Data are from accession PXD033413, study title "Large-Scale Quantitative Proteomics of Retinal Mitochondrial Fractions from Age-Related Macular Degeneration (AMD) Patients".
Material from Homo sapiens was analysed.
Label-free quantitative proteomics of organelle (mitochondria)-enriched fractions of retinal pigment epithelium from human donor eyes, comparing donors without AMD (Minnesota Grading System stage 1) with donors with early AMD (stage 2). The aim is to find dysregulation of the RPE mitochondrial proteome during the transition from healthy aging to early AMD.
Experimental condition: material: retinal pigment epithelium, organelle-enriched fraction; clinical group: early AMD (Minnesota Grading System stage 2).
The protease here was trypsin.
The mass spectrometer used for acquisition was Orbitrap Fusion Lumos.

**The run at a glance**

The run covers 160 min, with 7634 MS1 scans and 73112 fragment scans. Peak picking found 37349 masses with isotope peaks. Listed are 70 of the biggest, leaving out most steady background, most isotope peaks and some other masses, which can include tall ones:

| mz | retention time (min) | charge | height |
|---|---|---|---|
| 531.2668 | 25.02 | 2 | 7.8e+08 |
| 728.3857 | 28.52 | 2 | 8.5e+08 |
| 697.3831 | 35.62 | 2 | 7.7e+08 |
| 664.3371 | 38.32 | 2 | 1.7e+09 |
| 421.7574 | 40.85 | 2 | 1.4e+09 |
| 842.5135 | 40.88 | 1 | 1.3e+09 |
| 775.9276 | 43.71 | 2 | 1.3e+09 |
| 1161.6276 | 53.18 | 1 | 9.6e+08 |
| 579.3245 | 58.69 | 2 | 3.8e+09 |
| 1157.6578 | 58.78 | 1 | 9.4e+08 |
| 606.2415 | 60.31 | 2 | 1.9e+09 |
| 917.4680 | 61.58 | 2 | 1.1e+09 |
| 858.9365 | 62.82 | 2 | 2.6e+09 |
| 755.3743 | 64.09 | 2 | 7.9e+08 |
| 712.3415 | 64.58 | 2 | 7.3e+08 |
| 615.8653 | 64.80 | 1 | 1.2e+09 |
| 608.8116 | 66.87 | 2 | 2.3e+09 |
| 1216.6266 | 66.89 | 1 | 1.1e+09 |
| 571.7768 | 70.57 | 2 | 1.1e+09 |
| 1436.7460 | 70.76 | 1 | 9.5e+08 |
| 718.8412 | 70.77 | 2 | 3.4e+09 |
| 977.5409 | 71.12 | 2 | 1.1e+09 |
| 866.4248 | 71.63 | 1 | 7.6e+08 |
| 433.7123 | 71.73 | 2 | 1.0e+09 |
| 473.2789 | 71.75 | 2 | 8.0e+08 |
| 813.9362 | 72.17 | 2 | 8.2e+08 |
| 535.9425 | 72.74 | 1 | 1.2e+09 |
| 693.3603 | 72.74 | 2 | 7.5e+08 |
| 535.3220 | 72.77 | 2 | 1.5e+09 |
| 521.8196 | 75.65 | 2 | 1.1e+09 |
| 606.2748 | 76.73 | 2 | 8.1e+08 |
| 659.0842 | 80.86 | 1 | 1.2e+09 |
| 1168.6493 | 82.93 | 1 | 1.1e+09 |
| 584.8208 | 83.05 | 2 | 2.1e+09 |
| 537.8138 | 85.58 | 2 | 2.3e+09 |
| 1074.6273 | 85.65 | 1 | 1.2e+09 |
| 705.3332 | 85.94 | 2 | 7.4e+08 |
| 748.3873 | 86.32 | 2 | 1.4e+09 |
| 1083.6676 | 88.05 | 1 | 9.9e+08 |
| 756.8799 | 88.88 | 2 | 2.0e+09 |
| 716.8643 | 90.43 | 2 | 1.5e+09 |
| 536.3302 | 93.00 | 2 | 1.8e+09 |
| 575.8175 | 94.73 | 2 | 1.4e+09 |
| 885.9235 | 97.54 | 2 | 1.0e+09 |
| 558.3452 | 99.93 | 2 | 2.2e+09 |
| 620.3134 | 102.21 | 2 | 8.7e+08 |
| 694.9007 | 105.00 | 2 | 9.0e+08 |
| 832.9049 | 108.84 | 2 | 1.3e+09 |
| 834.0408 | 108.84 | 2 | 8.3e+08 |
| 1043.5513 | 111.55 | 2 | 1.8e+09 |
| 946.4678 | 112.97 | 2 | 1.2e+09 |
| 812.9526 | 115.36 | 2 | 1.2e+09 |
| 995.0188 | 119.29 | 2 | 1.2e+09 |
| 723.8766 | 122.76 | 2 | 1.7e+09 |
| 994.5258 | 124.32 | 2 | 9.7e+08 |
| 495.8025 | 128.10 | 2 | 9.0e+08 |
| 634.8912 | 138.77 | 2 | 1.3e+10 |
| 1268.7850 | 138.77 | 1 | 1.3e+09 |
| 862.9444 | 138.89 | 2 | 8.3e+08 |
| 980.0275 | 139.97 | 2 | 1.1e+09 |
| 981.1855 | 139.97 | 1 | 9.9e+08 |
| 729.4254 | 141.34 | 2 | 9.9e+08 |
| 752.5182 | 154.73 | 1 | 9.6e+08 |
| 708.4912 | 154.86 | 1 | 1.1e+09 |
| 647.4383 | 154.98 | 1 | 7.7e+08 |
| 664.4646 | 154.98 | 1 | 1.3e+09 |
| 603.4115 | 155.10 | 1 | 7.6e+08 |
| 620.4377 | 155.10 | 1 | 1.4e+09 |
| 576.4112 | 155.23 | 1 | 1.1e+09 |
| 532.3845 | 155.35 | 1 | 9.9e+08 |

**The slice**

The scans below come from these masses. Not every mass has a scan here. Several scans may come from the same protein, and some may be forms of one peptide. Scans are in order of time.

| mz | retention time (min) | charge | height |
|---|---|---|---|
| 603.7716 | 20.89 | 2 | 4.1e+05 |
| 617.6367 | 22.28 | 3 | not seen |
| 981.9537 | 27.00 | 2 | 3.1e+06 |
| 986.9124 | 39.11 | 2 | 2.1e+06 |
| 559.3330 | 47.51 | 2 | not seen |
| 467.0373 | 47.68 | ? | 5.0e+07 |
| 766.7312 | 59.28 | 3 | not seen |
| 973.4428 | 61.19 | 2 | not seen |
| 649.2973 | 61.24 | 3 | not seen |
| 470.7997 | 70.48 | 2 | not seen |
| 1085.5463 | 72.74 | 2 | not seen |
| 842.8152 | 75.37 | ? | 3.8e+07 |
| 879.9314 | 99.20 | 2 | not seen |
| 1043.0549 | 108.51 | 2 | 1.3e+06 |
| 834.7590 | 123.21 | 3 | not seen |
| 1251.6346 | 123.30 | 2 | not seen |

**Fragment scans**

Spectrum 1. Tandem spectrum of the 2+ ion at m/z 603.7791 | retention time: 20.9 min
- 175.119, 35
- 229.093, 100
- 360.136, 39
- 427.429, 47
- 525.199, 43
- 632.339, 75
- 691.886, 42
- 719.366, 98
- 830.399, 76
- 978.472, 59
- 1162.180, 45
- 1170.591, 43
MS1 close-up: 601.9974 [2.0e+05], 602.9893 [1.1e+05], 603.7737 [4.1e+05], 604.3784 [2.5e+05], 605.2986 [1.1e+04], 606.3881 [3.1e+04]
Peaks accounted for: 632.339 y_6, 719.366 y_7 +S, 978.472 y_9 +MQ, 229.093 b_2 +NN, 360.136 b_3 +M, 830.399 y_8-NH3
Rank 1: NNMQSGVNNTK
Match confidence: 0.90
Source protein: NADH dehydrogenase [ubiquinone] iron-sulfur protein 4, mitochondrial (NDUFS4, O43181)

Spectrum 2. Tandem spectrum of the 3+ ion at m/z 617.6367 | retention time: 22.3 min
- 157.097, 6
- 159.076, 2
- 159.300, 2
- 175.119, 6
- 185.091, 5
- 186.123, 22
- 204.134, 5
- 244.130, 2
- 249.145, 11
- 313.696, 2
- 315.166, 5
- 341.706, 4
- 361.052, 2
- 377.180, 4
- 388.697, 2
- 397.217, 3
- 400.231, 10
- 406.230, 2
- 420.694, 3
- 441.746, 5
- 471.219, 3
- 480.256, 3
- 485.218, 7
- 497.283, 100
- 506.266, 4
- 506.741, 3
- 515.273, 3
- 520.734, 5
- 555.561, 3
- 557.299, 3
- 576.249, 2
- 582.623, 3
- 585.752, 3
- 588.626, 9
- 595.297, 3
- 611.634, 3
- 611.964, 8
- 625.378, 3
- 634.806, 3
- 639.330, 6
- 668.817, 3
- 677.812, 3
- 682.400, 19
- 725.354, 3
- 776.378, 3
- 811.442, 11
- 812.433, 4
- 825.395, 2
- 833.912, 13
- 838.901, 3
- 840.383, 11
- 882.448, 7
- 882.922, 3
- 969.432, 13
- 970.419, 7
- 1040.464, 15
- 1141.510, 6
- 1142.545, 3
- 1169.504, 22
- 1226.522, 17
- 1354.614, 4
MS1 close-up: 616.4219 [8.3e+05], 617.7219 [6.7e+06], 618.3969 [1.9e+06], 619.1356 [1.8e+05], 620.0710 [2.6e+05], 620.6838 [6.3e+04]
Peaks accounted for: 175.119 y_1 +R, 400.231 y_3 +PQ, 497.283 y_4 +P, 249.145 y_4 2+, 625.378 y_5 +K, 682.400 y_6 +G, 341.706 y_6 2+, 811.442 y_7 +E, 406.230 y_7 2+, 441.746 y_8 2+ +A, 506.266 y_9 2+ +E, 833.912 y_15 2+, 882.448 y_16 2+ +P, 588.626 y_16 3+, 185.091 b_2 +SP, 725.354 b_7, 840.383 b_8 +D, 420.694 b_8 2+, 969.432 b_9 +E, 485.218 b_9 2+, 1040.464 b_10 +A, 520.734 b_10 2+, 1169.504 b_11 +E, 1226.522 b_12 +G, 1354.614 b_13 +K, 677.812 b_13 2+, 838.901 b_16 2+ +PPQ, 480.256 y_4-NH3, 397.217 y_7-H2O 2+, 825.395 y_15-NH3 2+, 576.249 b_11-H2O 2+, 668.817 b_13-H2O 2+, 157.097 a_2, 1141.510 a_11, 611.634 p-H2O 3+, 611.964 p-NH3 3+, 159.076 internal GT, 186.123 internal GK, 315.166 internal EGK
Rank 1: SPGTRPEDEAEGKPPQR
Match confidence: 0.99
Source protein: Sodium- and chloride-dependent taurine transporter (SLC6A6, P31641)

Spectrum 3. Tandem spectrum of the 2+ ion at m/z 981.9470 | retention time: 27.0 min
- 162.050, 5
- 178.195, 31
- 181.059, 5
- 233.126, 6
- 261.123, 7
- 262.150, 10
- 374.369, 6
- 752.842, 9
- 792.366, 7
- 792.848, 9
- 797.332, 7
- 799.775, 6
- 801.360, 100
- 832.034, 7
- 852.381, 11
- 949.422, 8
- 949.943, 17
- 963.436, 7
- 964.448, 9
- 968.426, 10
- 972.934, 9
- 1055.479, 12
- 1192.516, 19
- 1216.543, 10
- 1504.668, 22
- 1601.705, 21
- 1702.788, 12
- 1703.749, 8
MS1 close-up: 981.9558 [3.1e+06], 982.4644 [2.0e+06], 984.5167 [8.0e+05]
Peaks accounted for: 968.426 y_9, 1055.479 y_10 +S, 1192.516 y_11 +H, 1504.668 y_14 +PSQ, 752.842 y_14 2+, 1601.705 y_15 +P, 801.360 y_15 2+, 1702.788 y_16 +T, 261.123 b_2 +YP, 792.366 y_15-H2O 2+, 792.848 y_15-NH3 2+, 233.126 a_2, 972.934 p-H2O 2+
Rank 1: YPTPPSQHSYASSNAAER
Match confidence: 0.90
Source protein: Neurogenic locus notch homolog protein 2 (NOTCH2, Q04721)

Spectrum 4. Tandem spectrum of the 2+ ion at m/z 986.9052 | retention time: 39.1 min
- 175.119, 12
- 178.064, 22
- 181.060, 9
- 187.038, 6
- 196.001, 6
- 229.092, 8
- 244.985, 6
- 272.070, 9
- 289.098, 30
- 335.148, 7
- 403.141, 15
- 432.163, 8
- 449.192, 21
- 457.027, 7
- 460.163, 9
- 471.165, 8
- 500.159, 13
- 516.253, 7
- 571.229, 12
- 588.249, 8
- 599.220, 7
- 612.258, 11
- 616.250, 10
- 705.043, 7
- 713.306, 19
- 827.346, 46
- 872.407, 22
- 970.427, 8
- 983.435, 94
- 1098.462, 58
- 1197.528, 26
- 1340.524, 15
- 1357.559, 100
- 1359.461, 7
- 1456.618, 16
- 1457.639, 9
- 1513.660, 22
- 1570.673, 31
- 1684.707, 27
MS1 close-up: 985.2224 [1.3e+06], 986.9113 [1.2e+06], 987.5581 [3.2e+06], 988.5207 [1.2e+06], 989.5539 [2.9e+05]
Peaks accounted for: 175.119 y_1 +R, 335.148 y_2 +C[Carbamidomethyl], 449.192 y_3 +N, 612.258 y_4 +Y, 713.306 y_5 +T, 827.346 y_6 +N, 983.435 y_8 +GV, 1098.462 y_9 +D, 1197.528 y_10 +V, 1357.559 y_11 +C[Carbamidomethyl], 1456.618 y_12 +V, 1513.660 y_13 +G, 1570.673 y_14 +G, 1684.707 y_15 +N, 289.098 b_2 +C[Carbamidomethyl]Q, 403.141 b_3 +N, 460.163 b_4 +G, 616.250 b_6 +GV, 432.163 y_3-NH3, 1340.524 y_11-NH3, 272.070 b_2-NH3, 500.159 b_5-NH3, 599.220 b_6-NH3, 229.092 internal NGG
Rank 1: C[Carbamidomethyl]QNGGVC[Carbamidomethyl]VDGVNTYNC[Carbamidomethyl]R
Match confidence: 0.99
Source protein: Neurogenic locus notch homolog protein 2 (NOTCH2, Q04721)

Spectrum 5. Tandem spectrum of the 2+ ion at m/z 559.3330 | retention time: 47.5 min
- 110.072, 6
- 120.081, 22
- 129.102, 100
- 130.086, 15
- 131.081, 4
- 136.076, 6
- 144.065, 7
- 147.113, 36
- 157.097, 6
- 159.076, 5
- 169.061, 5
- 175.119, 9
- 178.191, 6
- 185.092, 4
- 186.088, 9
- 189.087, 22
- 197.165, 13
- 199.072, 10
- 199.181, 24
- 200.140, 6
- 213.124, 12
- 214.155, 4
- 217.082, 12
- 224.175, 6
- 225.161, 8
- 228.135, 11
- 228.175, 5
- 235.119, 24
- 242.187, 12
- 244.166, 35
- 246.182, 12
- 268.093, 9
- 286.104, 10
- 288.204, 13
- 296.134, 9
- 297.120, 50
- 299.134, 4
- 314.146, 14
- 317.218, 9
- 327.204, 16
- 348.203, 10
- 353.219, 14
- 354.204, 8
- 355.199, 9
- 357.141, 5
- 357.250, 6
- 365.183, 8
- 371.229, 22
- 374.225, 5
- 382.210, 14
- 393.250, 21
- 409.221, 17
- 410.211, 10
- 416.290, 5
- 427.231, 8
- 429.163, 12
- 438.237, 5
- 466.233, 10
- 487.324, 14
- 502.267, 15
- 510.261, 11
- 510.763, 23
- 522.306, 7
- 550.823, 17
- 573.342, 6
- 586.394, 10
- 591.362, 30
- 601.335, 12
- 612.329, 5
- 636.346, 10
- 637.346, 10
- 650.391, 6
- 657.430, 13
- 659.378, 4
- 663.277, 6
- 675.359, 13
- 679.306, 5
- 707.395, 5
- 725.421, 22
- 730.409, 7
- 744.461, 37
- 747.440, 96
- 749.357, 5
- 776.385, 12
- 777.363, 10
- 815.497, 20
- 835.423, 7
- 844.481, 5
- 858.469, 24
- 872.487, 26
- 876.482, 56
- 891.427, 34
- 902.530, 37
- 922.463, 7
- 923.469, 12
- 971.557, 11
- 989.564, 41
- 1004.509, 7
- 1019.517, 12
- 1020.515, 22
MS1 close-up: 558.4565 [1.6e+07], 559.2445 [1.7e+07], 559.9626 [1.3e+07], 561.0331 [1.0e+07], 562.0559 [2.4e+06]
Peaks accounted for: 147.113 y_1 +K, 246.182 y_2 +V, 393.250 y_3 +F, 650.391 y_6 +SGI, 747.440 y_7 +P, 374.225 y_7 2+, 876.482 y_8 +E, 989.564 y_9 +L, 242.187 b_2 +KL, 371.229 b_3 +E, 612.329 b_6 +PSG, 725.421 b_7 +I, 872.487 b_8 +F, 971.557 b_9 +V, 129.102 y_1-H2O, 130.086 y_1-NH3, 730.409 y_7-NH3, 858.469 y_8-H2O, 224.175 b_2-H2O, 225.161 b_2-NH3, 353.219 b_3-H2O, 354.204 b_3-NH3, 550.823 p-NH3 2+, 355.199 internal PSGI, 502.267 internal PSGIF, 601.335 internal PSGIFV, 120.081 Imm-F
Rank 1: KLEPSGIFVK
Match confidence: 0.99
Source protein: Multiple PDZ domain protein (MPDZ, O75970)
Apparently also in the isolation window: QGQIINPSEDPHLPK [z=3] - 186.088 b_2, 244.166 y_2, 314.146 b_3, 357.250 y_3, 427.231 b_4, 591.362 y_5, 922.463 y_8, 1019.517 y_9

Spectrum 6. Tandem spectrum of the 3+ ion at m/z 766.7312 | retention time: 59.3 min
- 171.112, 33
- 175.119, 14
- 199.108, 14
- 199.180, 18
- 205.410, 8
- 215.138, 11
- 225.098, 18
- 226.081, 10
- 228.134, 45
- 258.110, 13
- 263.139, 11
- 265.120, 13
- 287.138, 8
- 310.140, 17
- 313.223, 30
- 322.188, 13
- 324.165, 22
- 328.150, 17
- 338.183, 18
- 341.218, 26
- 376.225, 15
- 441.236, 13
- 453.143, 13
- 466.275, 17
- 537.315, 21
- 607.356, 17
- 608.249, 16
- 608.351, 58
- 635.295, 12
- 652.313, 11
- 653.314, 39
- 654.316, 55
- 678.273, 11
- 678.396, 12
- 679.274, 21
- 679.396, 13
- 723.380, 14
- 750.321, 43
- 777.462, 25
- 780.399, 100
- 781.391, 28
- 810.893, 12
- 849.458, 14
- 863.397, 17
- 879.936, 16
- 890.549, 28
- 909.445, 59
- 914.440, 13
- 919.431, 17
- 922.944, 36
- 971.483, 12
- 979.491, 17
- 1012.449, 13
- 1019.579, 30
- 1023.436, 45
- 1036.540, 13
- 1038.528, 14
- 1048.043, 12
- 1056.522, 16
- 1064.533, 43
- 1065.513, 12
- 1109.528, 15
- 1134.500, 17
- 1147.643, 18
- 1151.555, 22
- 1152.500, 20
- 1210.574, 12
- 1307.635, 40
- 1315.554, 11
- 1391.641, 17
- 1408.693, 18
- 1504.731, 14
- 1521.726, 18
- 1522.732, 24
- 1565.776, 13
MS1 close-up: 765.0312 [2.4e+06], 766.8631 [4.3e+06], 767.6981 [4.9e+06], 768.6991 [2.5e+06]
Peaks accounted for: 466.275 y_3 +YRK, 537.315 y_4 +A, 608.351 y_5 +A, 723.380 y_6 +D, 780.399 y_7 +G, 909.445 y_8 +E, 1151.555 y_10 +NQ, 1521.726 y_13 +LEQ, 810.893 y_14 2+ +V, 922.944 y_16 2+ +SH, 979.491 y_17 2+ +I, 1064.533 y_19 2+ +GL, 171.112 b_2 +AV, 228.134 b_3 +G, 341.218 b_4 +L, 678.396 b_7 +ISH, 777.462 b_8 +V, 890.549 b_9 +L, 1019.579 b_10 +E, 1147.643 b_11 +Q, 1134.500 y_10-NH3, 1391.641 y_12-NH3, 914.440 y_16-NH3 2+, 313.223 a_4, 225.098 internal SH, 258.110 internal EQ, 324.165 internal SHV, 338.183 internal ISH, 1522.732 y_13 isotope
Rank 1: AVGLISHVLEQNQEGDAAYRK
Match confidence: 0.99
Source protein: Methylglutaconyl-CoA hydratase, mitochondrial (AUH, Q13825)

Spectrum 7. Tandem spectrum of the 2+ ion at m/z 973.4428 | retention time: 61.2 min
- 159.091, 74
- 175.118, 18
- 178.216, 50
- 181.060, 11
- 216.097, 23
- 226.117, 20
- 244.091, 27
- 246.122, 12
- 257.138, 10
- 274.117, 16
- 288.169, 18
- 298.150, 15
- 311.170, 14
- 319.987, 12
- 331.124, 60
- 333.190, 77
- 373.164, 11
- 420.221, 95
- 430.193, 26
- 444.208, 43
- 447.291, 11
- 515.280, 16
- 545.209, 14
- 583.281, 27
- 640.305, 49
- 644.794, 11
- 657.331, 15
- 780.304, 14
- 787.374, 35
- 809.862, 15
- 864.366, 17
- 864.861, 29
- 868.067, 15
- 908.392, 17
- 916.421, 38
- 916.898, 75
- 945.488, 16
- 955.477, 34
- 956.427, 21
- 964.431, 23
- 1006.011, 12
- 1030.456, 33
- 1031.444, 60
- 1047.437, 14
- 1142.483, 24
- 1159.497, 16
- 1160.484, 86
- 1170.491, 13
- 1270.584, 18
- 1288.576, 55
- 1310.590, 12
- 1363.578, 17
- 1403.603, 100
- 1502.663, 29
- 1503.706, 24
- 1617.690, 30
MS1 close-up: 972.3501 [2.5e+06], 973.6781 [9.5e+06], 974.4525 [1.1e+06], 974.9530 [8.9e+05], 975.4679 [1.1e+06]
Peaks accounted for: 333.190 y_2 +WK, 420.221 y_3 +S, 583.281 y_4 +Y, 640.305 y_5 +G, 787.374 y_6 +F, 916.421 y_7 +E, 1031.444 y_8 +D, 1160.484 y_9 +E, 1288.576 y_10 +K, 644.794 y_10 2+, 1403.603 y_11 +D, 1502.663 y_12 +V, 1617.690 y_13 +D, 916.898 y_15 2+ +SQ, 444.208 b_4, 1030.456 b_9, 1159.497 b_10 +E, 1363.578 b_12 +FG, 1270.584 y_10-H2O, 864.366 y_14-H2O 2+, 864.861 y_14-NH3 2+, 908.392 y_15-NH3 2+, 311.170 b_3-H2O, 1142.483 b_10-NH3, 964.431 p-H2O 2+, 216.097 internal SQ, 244.091 internal QD, 246.122 internal SW-CO, 274.117 internal SW, 331.124 internal SQD, 430.193 internal SQDV, 159.091 Imm-W
Rank 1: ISQDVDKEDEFGYSWK
Match confidence: 0.99
Source protein: Multiple PDZ domain protein (MPDZ, O75970)

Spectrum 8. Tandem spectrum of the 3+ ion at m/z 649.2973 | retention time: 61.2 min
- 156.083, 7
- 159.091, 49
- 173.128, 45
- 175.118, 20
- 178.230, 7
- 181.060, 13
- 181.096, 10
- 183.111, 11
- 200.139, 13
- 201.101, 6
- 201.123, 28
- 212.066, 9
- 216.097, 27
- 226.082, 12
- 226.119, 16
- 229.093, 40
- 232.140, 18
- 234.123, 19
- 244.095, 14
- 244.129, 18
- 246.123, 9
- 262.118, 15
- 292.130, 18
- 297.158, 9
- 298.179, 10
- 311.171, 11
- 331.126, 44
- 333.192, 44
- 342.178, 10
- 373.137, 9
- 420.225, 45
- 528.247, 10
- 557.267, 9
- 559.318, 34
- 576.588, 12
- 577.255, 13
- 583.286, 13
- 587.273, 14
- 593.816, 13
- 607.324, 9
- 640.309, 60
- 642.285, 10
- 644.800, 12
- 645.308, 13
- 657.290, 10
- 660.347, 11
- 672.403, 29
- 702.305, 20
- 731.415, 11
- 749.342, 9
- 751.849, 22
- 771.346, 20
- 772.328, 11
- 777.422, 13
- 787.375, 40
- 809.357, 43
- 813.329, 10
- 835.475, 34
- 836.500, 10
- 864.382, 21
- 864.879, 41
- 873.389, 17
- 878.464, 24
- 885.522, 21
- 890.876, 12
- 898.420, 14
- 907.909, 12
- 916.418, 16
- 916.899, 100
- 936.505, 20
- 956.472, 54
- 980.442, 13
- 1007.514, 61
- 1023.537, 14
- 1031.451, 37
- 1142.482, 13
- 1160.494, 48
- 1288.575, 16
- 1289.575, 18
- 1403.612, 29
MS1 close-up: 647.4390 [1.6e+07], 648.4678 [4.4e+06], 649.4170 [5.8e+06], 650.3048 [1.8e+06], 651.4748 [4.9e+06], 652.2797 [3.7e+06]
The same neutral mass as scan 7, at another charge and at about the same time. Shared peaks include scan 7's y_6, y_7, y_8, y_9, y_10, y_10 2+, y_11 and y_15 2+.
Peaks accounted for: 333.192 y_2 +WK, 420.225 y_3 +S, 583.286 y_4 +Y, 640.309 y_5 +G, 787.375 y_6 +F, 916.418 y_7 +E, 1031.451 y_8 +D, 1160.494 y_9 +E, 1288.575 y_10 +K, 644.800 y_10 2+, 1403.612 y_11 +D, 702.305 y_11 2+, 751.849 y_12 2+ +V, 809.357 y_13 2+ +D, 873.389 y_14 2+ +Q, 916.899 y_15 2+ +S, 201.123 b_2 +IS, 864.382 y_14-H2O 2+, 864.879 y_14-NH3 2+, 907.909 y_15-H2O 2+, 183.111 b_2-H2O, 311.171 b_3-H2O, 898.420 b_8-NH3, 1142.482 b_10-NH3, 1289.575 b_11-NH3, 173.128 a_2, 216.097 internal SQ, 244.095 internal QD, 244.129 internal DK, 331.126 internal SQD, 159.091 Imm-W
Rank 1: ISQDVDKEDEFGYSWK
Match confidence: 0.99
Source protein: Multiple PDZ domain protein (MPDZ, O75970)

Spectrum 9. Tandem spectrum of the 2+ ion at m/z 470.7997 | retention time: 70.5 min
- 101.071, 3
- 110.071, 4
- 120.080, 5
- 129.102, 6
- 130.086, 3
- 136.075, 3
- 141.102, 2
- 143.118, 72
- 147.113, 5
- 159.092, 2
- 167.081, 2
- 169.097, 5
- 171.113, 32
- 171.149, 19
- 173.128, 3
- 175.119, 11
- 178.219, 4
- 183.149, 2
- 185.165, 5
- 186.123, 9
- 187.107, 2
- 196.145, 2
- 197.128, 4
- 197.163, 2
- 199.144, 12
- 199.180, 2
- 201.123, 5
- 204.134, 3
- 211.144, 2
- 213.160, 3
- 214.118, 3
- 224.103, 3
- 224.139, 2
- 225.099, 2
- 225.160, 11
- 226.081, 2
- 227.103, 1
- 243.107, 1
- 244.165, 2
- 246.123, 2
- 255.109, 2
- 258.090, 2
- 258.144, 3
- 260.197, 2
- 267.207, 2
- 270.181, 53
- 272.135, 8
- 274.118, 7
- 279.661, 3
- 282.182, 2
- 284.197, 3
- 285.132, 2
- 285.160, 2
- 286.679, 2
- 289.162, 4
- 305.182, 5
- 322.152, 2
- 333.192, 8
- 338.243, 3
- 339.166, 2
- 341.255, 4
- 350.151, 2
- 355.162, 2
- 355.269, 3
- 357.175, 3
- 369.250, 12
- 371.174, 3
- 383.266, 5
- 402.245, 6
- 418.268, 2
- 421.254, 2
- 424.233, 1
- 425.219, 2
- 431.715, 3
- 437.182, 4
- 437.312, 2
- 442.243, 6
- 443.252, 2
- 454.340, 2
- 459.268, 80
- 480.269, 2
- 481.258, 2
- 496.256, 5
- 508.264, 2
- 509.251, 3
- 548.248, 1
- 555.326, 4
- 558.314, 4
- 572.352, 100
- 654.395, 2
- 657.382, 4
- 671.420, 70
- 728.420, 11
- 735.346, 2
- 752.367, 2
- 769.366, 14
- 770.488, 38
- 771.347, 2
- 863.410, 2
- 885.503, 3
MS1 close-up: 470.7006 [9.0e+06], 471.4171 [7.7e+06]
Peaks accounted for: 175.119 y_1 +R, 289.162 y_2 +N, 402.245 y_3 +I, 459.268 y_4 +G, 572.352 y_5 +L, 286.679 y_5 2+, 671.420 y_6 +V, 770.488 y_7 +V, 171.113 b_2 +GI, 270.181 b_3 +V, 369.250 b_4 +V, 272.135 y_2-NH3, 442.243 y_4-NH3, 555.326 y_5-NH3, 654.395 y_6-NH3, 143.118 a_2, 341.255 a_4, 171.149 internal VV-CO, 185.165 internal IV-CO, 199.144 internal VV, 213.160 internal IV, 284.197 internal LGI, 383.266 internal VLGI
Rank 1: GIVVLGINR
Match confidence: 0.99
Source protein: Methylglutaconyl-CoA hydratase, mitochondrial (AUH, Q13825)

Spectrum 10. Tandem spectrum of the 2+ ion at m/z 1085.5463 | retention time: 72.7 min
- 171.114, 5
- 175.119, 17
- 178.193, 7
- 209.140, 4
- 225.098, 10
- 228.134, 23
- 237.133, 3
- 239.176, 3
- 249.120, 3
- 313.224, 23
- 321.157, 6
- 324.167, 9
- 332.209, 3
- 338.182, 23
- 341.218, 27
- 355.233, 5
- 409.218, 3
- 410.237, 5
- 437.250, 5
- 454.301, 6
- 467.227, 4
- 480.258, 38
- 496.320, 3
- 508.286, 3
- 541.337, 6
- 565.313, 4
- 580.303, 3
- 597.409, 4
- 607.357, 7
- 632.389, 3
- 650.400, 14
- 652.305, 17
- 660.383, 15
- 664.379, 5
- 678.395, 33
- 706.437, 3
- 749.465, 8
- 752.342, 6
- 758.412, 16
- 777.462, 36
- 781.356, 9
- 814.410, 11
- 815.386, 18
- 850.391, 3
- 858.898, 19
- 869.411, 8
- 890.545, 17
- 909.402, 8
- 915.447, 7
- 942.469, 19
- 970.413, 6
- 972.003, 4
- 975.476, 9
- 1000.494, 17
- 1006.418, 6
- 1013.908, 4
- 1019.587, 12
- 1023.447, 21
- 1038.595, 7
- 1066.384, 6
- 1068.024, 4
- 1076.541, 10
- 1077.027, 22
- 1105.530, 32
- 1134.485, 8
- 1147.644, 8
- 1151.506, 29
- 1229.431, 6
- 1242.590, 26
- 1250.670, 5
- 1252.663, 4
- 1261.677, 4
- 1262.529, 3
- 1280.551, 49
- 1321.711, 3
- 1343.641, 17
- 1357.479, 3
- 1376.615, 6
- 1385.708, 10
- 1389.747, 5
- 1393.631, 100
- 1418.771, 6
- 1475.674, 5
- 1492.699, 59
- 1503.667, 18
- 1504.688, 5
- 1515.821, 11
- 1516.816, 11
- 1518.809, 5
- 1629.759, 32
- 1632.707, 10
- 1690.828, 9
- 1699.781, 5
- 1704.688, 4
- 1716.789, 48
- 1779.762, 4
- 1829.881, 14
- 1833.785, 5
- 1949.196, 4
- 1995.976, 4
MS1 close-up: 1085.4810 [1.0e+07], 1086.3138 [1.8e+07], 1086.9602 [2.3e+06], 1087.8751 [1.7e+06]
Relative to scan 6, the neutral mass is about 128.09 Da lighter. Shared peaks include scan 6's b_2, b_3, b_4, b_7, b_8, b_9, b_10 and b_11. Moved by the same mass: scan 6's y_3 to 338.182 (y_2 here), y_4 to 409.218 (y_3 here), y_5 to 480.258 (y_4 here), y_7 to 652.305 (y_6 here), y_8 to 781.356 (y_7 here).
Peaks accounted for: 175.119 y_1 +R, 338.182 y_2 +Y, 409.218 y_3 +A, 480.258 y_4 +A, 652.305 y_6 +GD, 781.356 y_7 +E, 909.402 y_8 +Q, 1023.447 y_9 +N, 1151.506 y_10 +Q, 1280.551 y_11 +E, 1393.631 y_12 +L, 1492.699 y_13 +V, 1629.759 y_14 +H, 815.386 y_14 2+, 1716.789 y_15 +S, 858.898 y_15 2+, 1829.881 y_16 +I, 915.447 y_16 2+, 1000.494 y_18 2+ +GL, 171.114 b_2 +AV, 228.134 b_3 +G, 341.218 b_4 +L, 454.301 b_5 +I, 541.337 b_6 +S, 678.395 b_7 +H, 777.462 b_8 +V, 890.545 b_9 +L, 1019.587 b_10 +E, 1147.644 b_11 +Q, 1261.677 b_12 +N, 1389.747 b_13 +Q, 1690.828 b_16 +EGD, 1995.976 b_19 +AAY, 321.157 y_2-NH3, 1006.418 y_9-NH3, 1134.485 y_10-NH3, 1262.529 y_11-H2O, 1376.615 y_12-NH3, 1475.674 y_13-NH3, 1699.781 y_15-NH3, 850.391 y_15-NH3 2+, 660.383 b_7-H2O, 313.224 a_4, 650.400 a_7, 749.465 a_8, 1076.541 p-H2O 2+, 1077.027 p-NH3 2+, 209.140 internal HV-CO, 225.098 internal SH, 237.133 internal HV, 324.167 internal SHV, 437.250 internal ISHV
Rank 1: AVGLISHVLEQNQEGDAAYR
Match confidence: 0.99
Source protein: Methylglutaconyl-CoA hydratase, mitochondrial (AUH, Q13825)
Apparently also in the isolation window: GSSC[Carbamidomethyl]FEC[Carbamidomethyl]THYQSFLEYR [z=2] - 467.227 y_3, 814.410 y_6, 942.469 y_7, 1105.530 y_8, 1229.431 b_10, 1242.590 y_9, 1343.641 y_10, 1503.667 y_11, 1632.707 y_12, 1704.688 b_14

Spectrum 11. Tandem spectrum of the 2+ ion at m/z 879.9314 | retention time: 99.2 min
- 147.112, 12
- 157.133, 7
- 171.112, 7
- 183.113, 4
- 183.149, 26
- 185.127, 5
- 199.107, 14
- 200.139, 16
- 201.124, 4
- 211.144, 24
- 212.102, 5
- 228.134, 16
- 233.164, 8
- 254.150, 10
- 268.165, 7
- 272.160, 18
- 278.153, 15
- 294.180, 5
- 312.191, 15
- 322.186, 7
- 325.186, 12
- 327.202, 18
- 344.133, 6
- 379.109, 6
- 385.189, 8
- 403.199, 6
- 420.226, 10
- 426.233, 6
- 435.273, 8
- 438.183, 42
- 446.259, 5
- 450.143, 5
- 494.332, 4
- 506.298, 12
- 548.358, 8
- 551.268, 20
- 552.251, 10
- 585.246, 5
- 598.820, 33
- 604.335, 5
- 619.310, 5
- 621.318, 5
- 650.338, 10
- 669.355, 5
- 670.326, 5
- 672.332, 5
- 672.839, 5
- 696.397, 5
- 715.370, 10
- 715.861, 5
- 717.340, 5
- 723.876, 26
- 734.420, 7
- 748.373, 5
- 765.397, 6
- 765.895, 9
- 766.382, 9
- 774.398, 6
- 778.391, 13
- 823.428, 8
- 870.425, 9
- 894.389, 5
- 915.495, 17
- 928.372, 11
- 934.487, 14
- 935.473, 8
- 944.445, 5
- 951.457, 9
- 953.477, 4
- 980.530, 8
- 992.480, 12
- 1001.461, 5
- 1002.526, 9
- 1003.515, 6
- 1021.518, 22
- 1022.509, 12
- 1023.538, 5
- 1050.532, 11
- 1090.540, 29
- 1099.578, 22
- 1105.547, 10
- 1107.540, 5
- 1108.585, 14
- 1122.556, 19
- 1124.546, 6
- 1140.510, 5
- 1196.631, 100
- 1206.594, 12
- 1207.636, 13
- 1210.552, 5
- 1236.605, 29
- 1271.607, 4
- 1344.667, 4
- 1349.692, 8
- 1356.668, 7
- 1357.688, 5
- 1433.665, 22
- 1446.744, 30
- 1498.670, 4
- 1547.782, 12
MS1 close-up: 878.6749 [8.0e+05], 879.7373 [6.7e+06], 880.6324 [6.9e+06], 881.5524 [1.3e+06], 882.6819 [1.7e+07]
Peaks accounted for: 147.112 y_1 +K, 915.495 y_8, 1002.526 y_9 +S, 1099.578 y_10 +P, 1196.631 y_11 +P, 598.820 y_11 2+, 1356.668 y_12 +C[Carbamidomethyl], 185.127 b_2 +AL, 272.160 b_3 +S, 403.199 b_4 +M, 670.326 y_12-NH3 2+, 254.150 b_3-H2O, 385.189 b_4-H2O, 157.133 a_2, 268.165 internal PLG, 379.109 internal SMC[Carbamidomethyl]
Rank 1: ALSMC[Carbamidomethyl]PPSPLGC[Carbamidomethyl]ELVK
Match confidence: 0.99
Source protein: Insulin-like growth factor-binding protein 5 (IGFBP5, P24593)
Apparently also in the isolation window: IPTPLNTSGVQVIC[Carbamidomethyl]MK [z=2] - 211.144 b_2, 278.153 y_2, 312.191 b_3, 438.183 y_3, 551.268 y_4, 650.338 y_5, 778.391 y_6, 934.487 y_8, 1021.518 y_9, 1122.556 y_10, 1236.605 y_11, 1349.692 y_12, 1446.744 y_13, 1547.782 y_14

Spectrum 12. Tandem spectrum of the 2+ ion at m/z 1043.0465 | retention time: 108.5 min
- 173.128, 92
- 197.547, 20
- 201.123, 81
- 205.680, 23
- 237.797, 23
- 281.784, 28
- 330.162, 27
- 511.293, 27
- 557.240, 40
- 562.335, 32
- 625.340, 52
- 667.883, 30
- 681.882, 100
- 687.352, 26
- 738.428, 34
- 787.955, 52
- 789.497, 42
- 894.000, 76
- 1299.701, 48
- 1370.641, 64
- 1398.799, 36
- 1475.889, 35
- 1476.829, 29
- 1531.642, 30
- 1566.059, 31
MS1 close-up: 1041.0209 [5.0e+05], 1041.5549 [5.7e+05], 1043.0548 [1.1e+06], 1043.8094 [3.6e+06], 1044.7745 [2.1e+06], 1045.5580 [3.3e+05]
Peaks accounted for: 1299.701 y_11, 201.123 b_2 +TV, 687.352 b_7, 625.340 b_12 2+, 681.882 b_13 2+ +I, 738.428 b_14 2+ +I, 787.955 b_15 2+ +V, 557.240 b_6-NH3, 894.000 b_17-H2O 2+, 173.128 a_2, 562.335 internal PTHII
Rank 1: TVMNGALVKPTHIIVETMM
Match confidence: 0.90
Source protein: Sodium- and chloride-dependent taurine transporter (SLC6A6, P31641)

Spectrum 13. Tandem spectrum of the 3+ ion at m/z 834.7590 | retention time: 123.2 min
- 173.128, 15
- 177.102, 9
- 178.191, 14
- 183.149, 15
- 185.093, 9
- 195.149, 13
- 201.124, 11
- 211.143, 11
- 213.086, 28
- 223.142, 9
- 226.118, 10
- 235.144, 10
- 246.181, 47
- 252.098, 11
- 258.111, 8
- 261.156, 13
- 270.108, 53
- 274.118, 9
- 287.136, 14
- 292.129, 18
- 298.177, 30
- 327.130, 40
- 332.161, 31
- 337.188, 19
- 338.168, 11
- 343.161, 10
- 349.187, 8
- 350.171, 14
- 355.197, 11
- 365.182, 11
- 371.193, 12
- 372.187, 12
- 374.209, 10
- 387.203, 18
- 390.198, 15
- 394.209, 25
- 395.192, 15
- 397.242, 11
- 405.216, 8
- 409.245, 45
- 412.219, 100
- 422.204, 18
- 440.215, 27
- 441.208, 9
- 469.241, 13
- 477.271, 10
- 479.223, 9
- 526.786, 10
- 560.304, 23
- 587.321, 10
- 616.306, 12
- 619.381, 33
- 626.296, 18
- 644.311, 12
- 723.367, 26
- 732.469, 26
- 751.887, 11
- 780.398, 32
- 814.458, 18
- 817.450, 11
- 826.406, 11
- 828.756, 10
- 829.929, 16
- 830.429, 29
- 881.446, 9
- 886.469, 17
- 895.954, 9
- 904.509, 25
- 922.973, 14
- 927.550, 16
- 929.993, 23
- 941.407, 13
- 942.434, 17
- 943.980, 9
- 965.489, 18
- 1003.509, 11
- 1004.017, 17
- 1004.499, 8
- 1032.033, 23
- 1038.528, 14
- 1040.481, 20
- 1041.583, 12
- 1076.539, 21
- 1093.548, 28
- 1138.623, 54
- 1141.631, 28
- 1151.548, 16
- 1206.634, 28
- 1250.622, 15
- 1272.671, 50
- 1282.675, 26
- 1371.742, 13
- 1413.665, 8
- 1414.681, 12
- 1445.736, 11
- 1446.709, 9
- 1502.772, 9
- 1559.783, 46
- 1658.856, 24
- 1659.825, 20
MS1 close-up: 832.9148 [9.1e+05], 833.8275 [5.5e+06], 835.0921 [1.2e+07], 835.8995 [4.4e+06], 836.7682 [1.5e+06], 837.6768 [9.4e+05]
Peaks accounted for: 246.181 y_2 +VK, 409.245 y_3 +Y, 619.381 y_5 +PI, 732.469 y_6 +L, 904.509 y_8 +GD, 1041.583 y_9 +H, 1138.623 y_10 +P, 1282.675 y_12 +GS, 1445.736 y_13 +Y, 723.367 y_13 2+, 1502.772 y_14 +G, 751.887 y_14 2+, 1559.783 y_15 +G, 780.398 y_15 2+, 1658.856 y_16 +V, 829.929 y_16 2+, 886.469 y_17 2+ +I, 929.993 y_18 2+ +S, 1003.509 y_19 2+ +F, 1032.033 y_20 2+ +G, 270.108 b_3 +GPD, 327.130 b_4 +G, 440.215 b_5 +L, 644.311 b_7 +GF, 942.434 b_20 2+, 252.098 b_3-H2O, 422.204 b_5-H2O, 479.223 b_6-H2O, 626.296 b_7-H2O, 826.406 b_9-H2O, 1038.528 b_22-H2O 2+, 412.219 a_5, 616.306 a_7, 828.756 p-H2O 3+, 173.128 internal SI-CO, 183.149 internal LP-CO, 201.124 internal SI, 211.143 internal LP, 213.086 internal PD, 274.118 internal GFS-H2O, 292.129 internal GFS, 343.161 internal DGLG, 374.209 internal PIY, 405.216 internal LGFS, 830.429 y_16 2+ isotope, 1004.017 y_19 2+ isotope
Rank 1: GPDGLGFSIVGGYGSPHGDLPIYVK
Match confidence: 0.99
Source protein: Multiple PDZ domain protein (MPDZ, O75970)
Apparently also in the isolation window: SPLVMDVLNIQGVQR [z=2] - 185.093 b_2, 298.177 b_3, 397.242 b_4, 587.321 y_5, 814.458 y_7, 1141.631 y_10, 1272.671 y_11, 1371.742 y_12

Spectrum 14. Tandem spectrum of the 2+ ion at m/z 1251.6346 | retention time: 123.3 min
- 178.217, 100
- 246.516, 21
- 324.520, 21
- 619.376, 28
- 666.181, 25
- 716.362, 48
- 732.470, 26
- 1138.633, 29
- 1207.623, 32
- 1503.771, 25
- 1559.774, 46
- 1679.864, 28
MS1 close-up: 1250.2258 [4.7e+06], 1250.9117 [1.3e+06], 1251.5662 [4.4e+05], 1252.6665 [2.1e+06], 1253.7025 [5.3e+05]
The same neutral mass as scan 13, at another charge and at about the same time. Recurring here: scan 13's y_5, y_6, y_10 and y_15.
Peaks accounted for: 619.376 y_5, 732.470 y_6 +L, 1138.633 y_10, 1559.774 y_15, 1207.623 y_11-H2O
Rank 1: GPDGLGFSIVGGYGSPHGDLPIYVK
Match confidence: 0.60
Source protein: Multiple PDZ domain protein (MPDZ, O75970), if the peptide is right

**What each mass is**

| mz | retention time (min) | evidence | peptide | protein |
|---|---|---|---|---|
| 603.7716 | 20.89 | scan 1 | NNMQSGVNNTK | NDUFS4 |
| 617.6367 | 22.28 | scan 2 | SPGTRPEDEAEGKPPQR | SLC6A6 |
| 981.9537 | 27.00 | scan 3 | YPTPPSQHSYASSNAAER | NOTCH2 |
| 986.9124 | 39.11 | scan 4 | C[Carbamidomethyl]QNGGVC[Carbamidomethyl]VDGVNTYNC[Carbamidomethyl]R | NOTCH2 |
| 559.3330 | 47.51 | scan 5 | KLEPSGIFVK | MPDZ |
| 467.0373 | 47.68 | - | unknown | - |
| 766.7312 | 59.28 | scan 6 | AVGLISHVLEQNQEGDAAYRK | AUH |
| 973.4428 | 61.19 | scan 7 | ISQDVDKEDEFGYSWK | MPDZ |
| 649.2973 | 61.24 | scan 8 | ISQDVDKEDEFGYSWK | MPDZ |
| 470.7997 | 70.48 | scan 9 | GIVVLGINR | AUH |
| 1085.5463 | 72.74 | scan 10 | AVGLISHVLEQNQEGDAAYR | AUH |
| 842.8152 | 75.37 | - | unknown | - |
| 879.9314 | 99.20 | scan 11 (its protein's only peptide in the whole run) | ALSMC[Carbamidomethyl]PPSPLGC[Carbamidomethyl]ELVK | IGFBP5 (rests on one peptide) |
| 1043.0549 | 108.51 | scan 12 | TVMNGALVKPTHIIVETMM | SLC6A6 |
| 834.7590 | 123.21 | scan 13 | GPDGLGFSIVGGYGSPHGDLPIYVK | MPDZ |
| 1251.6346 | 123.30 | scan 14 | GPDGLGFSIVGGYGSPHGDLPIYVK (uncertain) | MPDZ, if the peptide is right |

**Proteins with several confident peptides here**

- Scans 2 and 12: 2 peptides of Sodium- and chloride-dependent taurine transporter (SLC6A6, P31641). These scans cover residues 25-41 and 602-620 of its 620 residues.
- Scans 3 and 4: 2 peptides of Neurogenic locus notch homolog protein 2 (NOTCH2, Q04721). These scans cover residues 269-285 and 2383-2400 of its 2471 residues.
- Scans 5, 7, 8 and 13: 3 peptides of Multiple PDZ domain protein (MPDZ, O75970). These scans cover residues 399-408, 1320-1335 and 1993-2017 of its 2070 residues. Scan 14 may belong here too.
- Scans 6, 9 and 10: 3 peptides of Methylglutaconyl-CoA hydratase, mitochondrial (AUH, Q13825). These scans cover residues 88-96 and 250-270 of its 339 residues.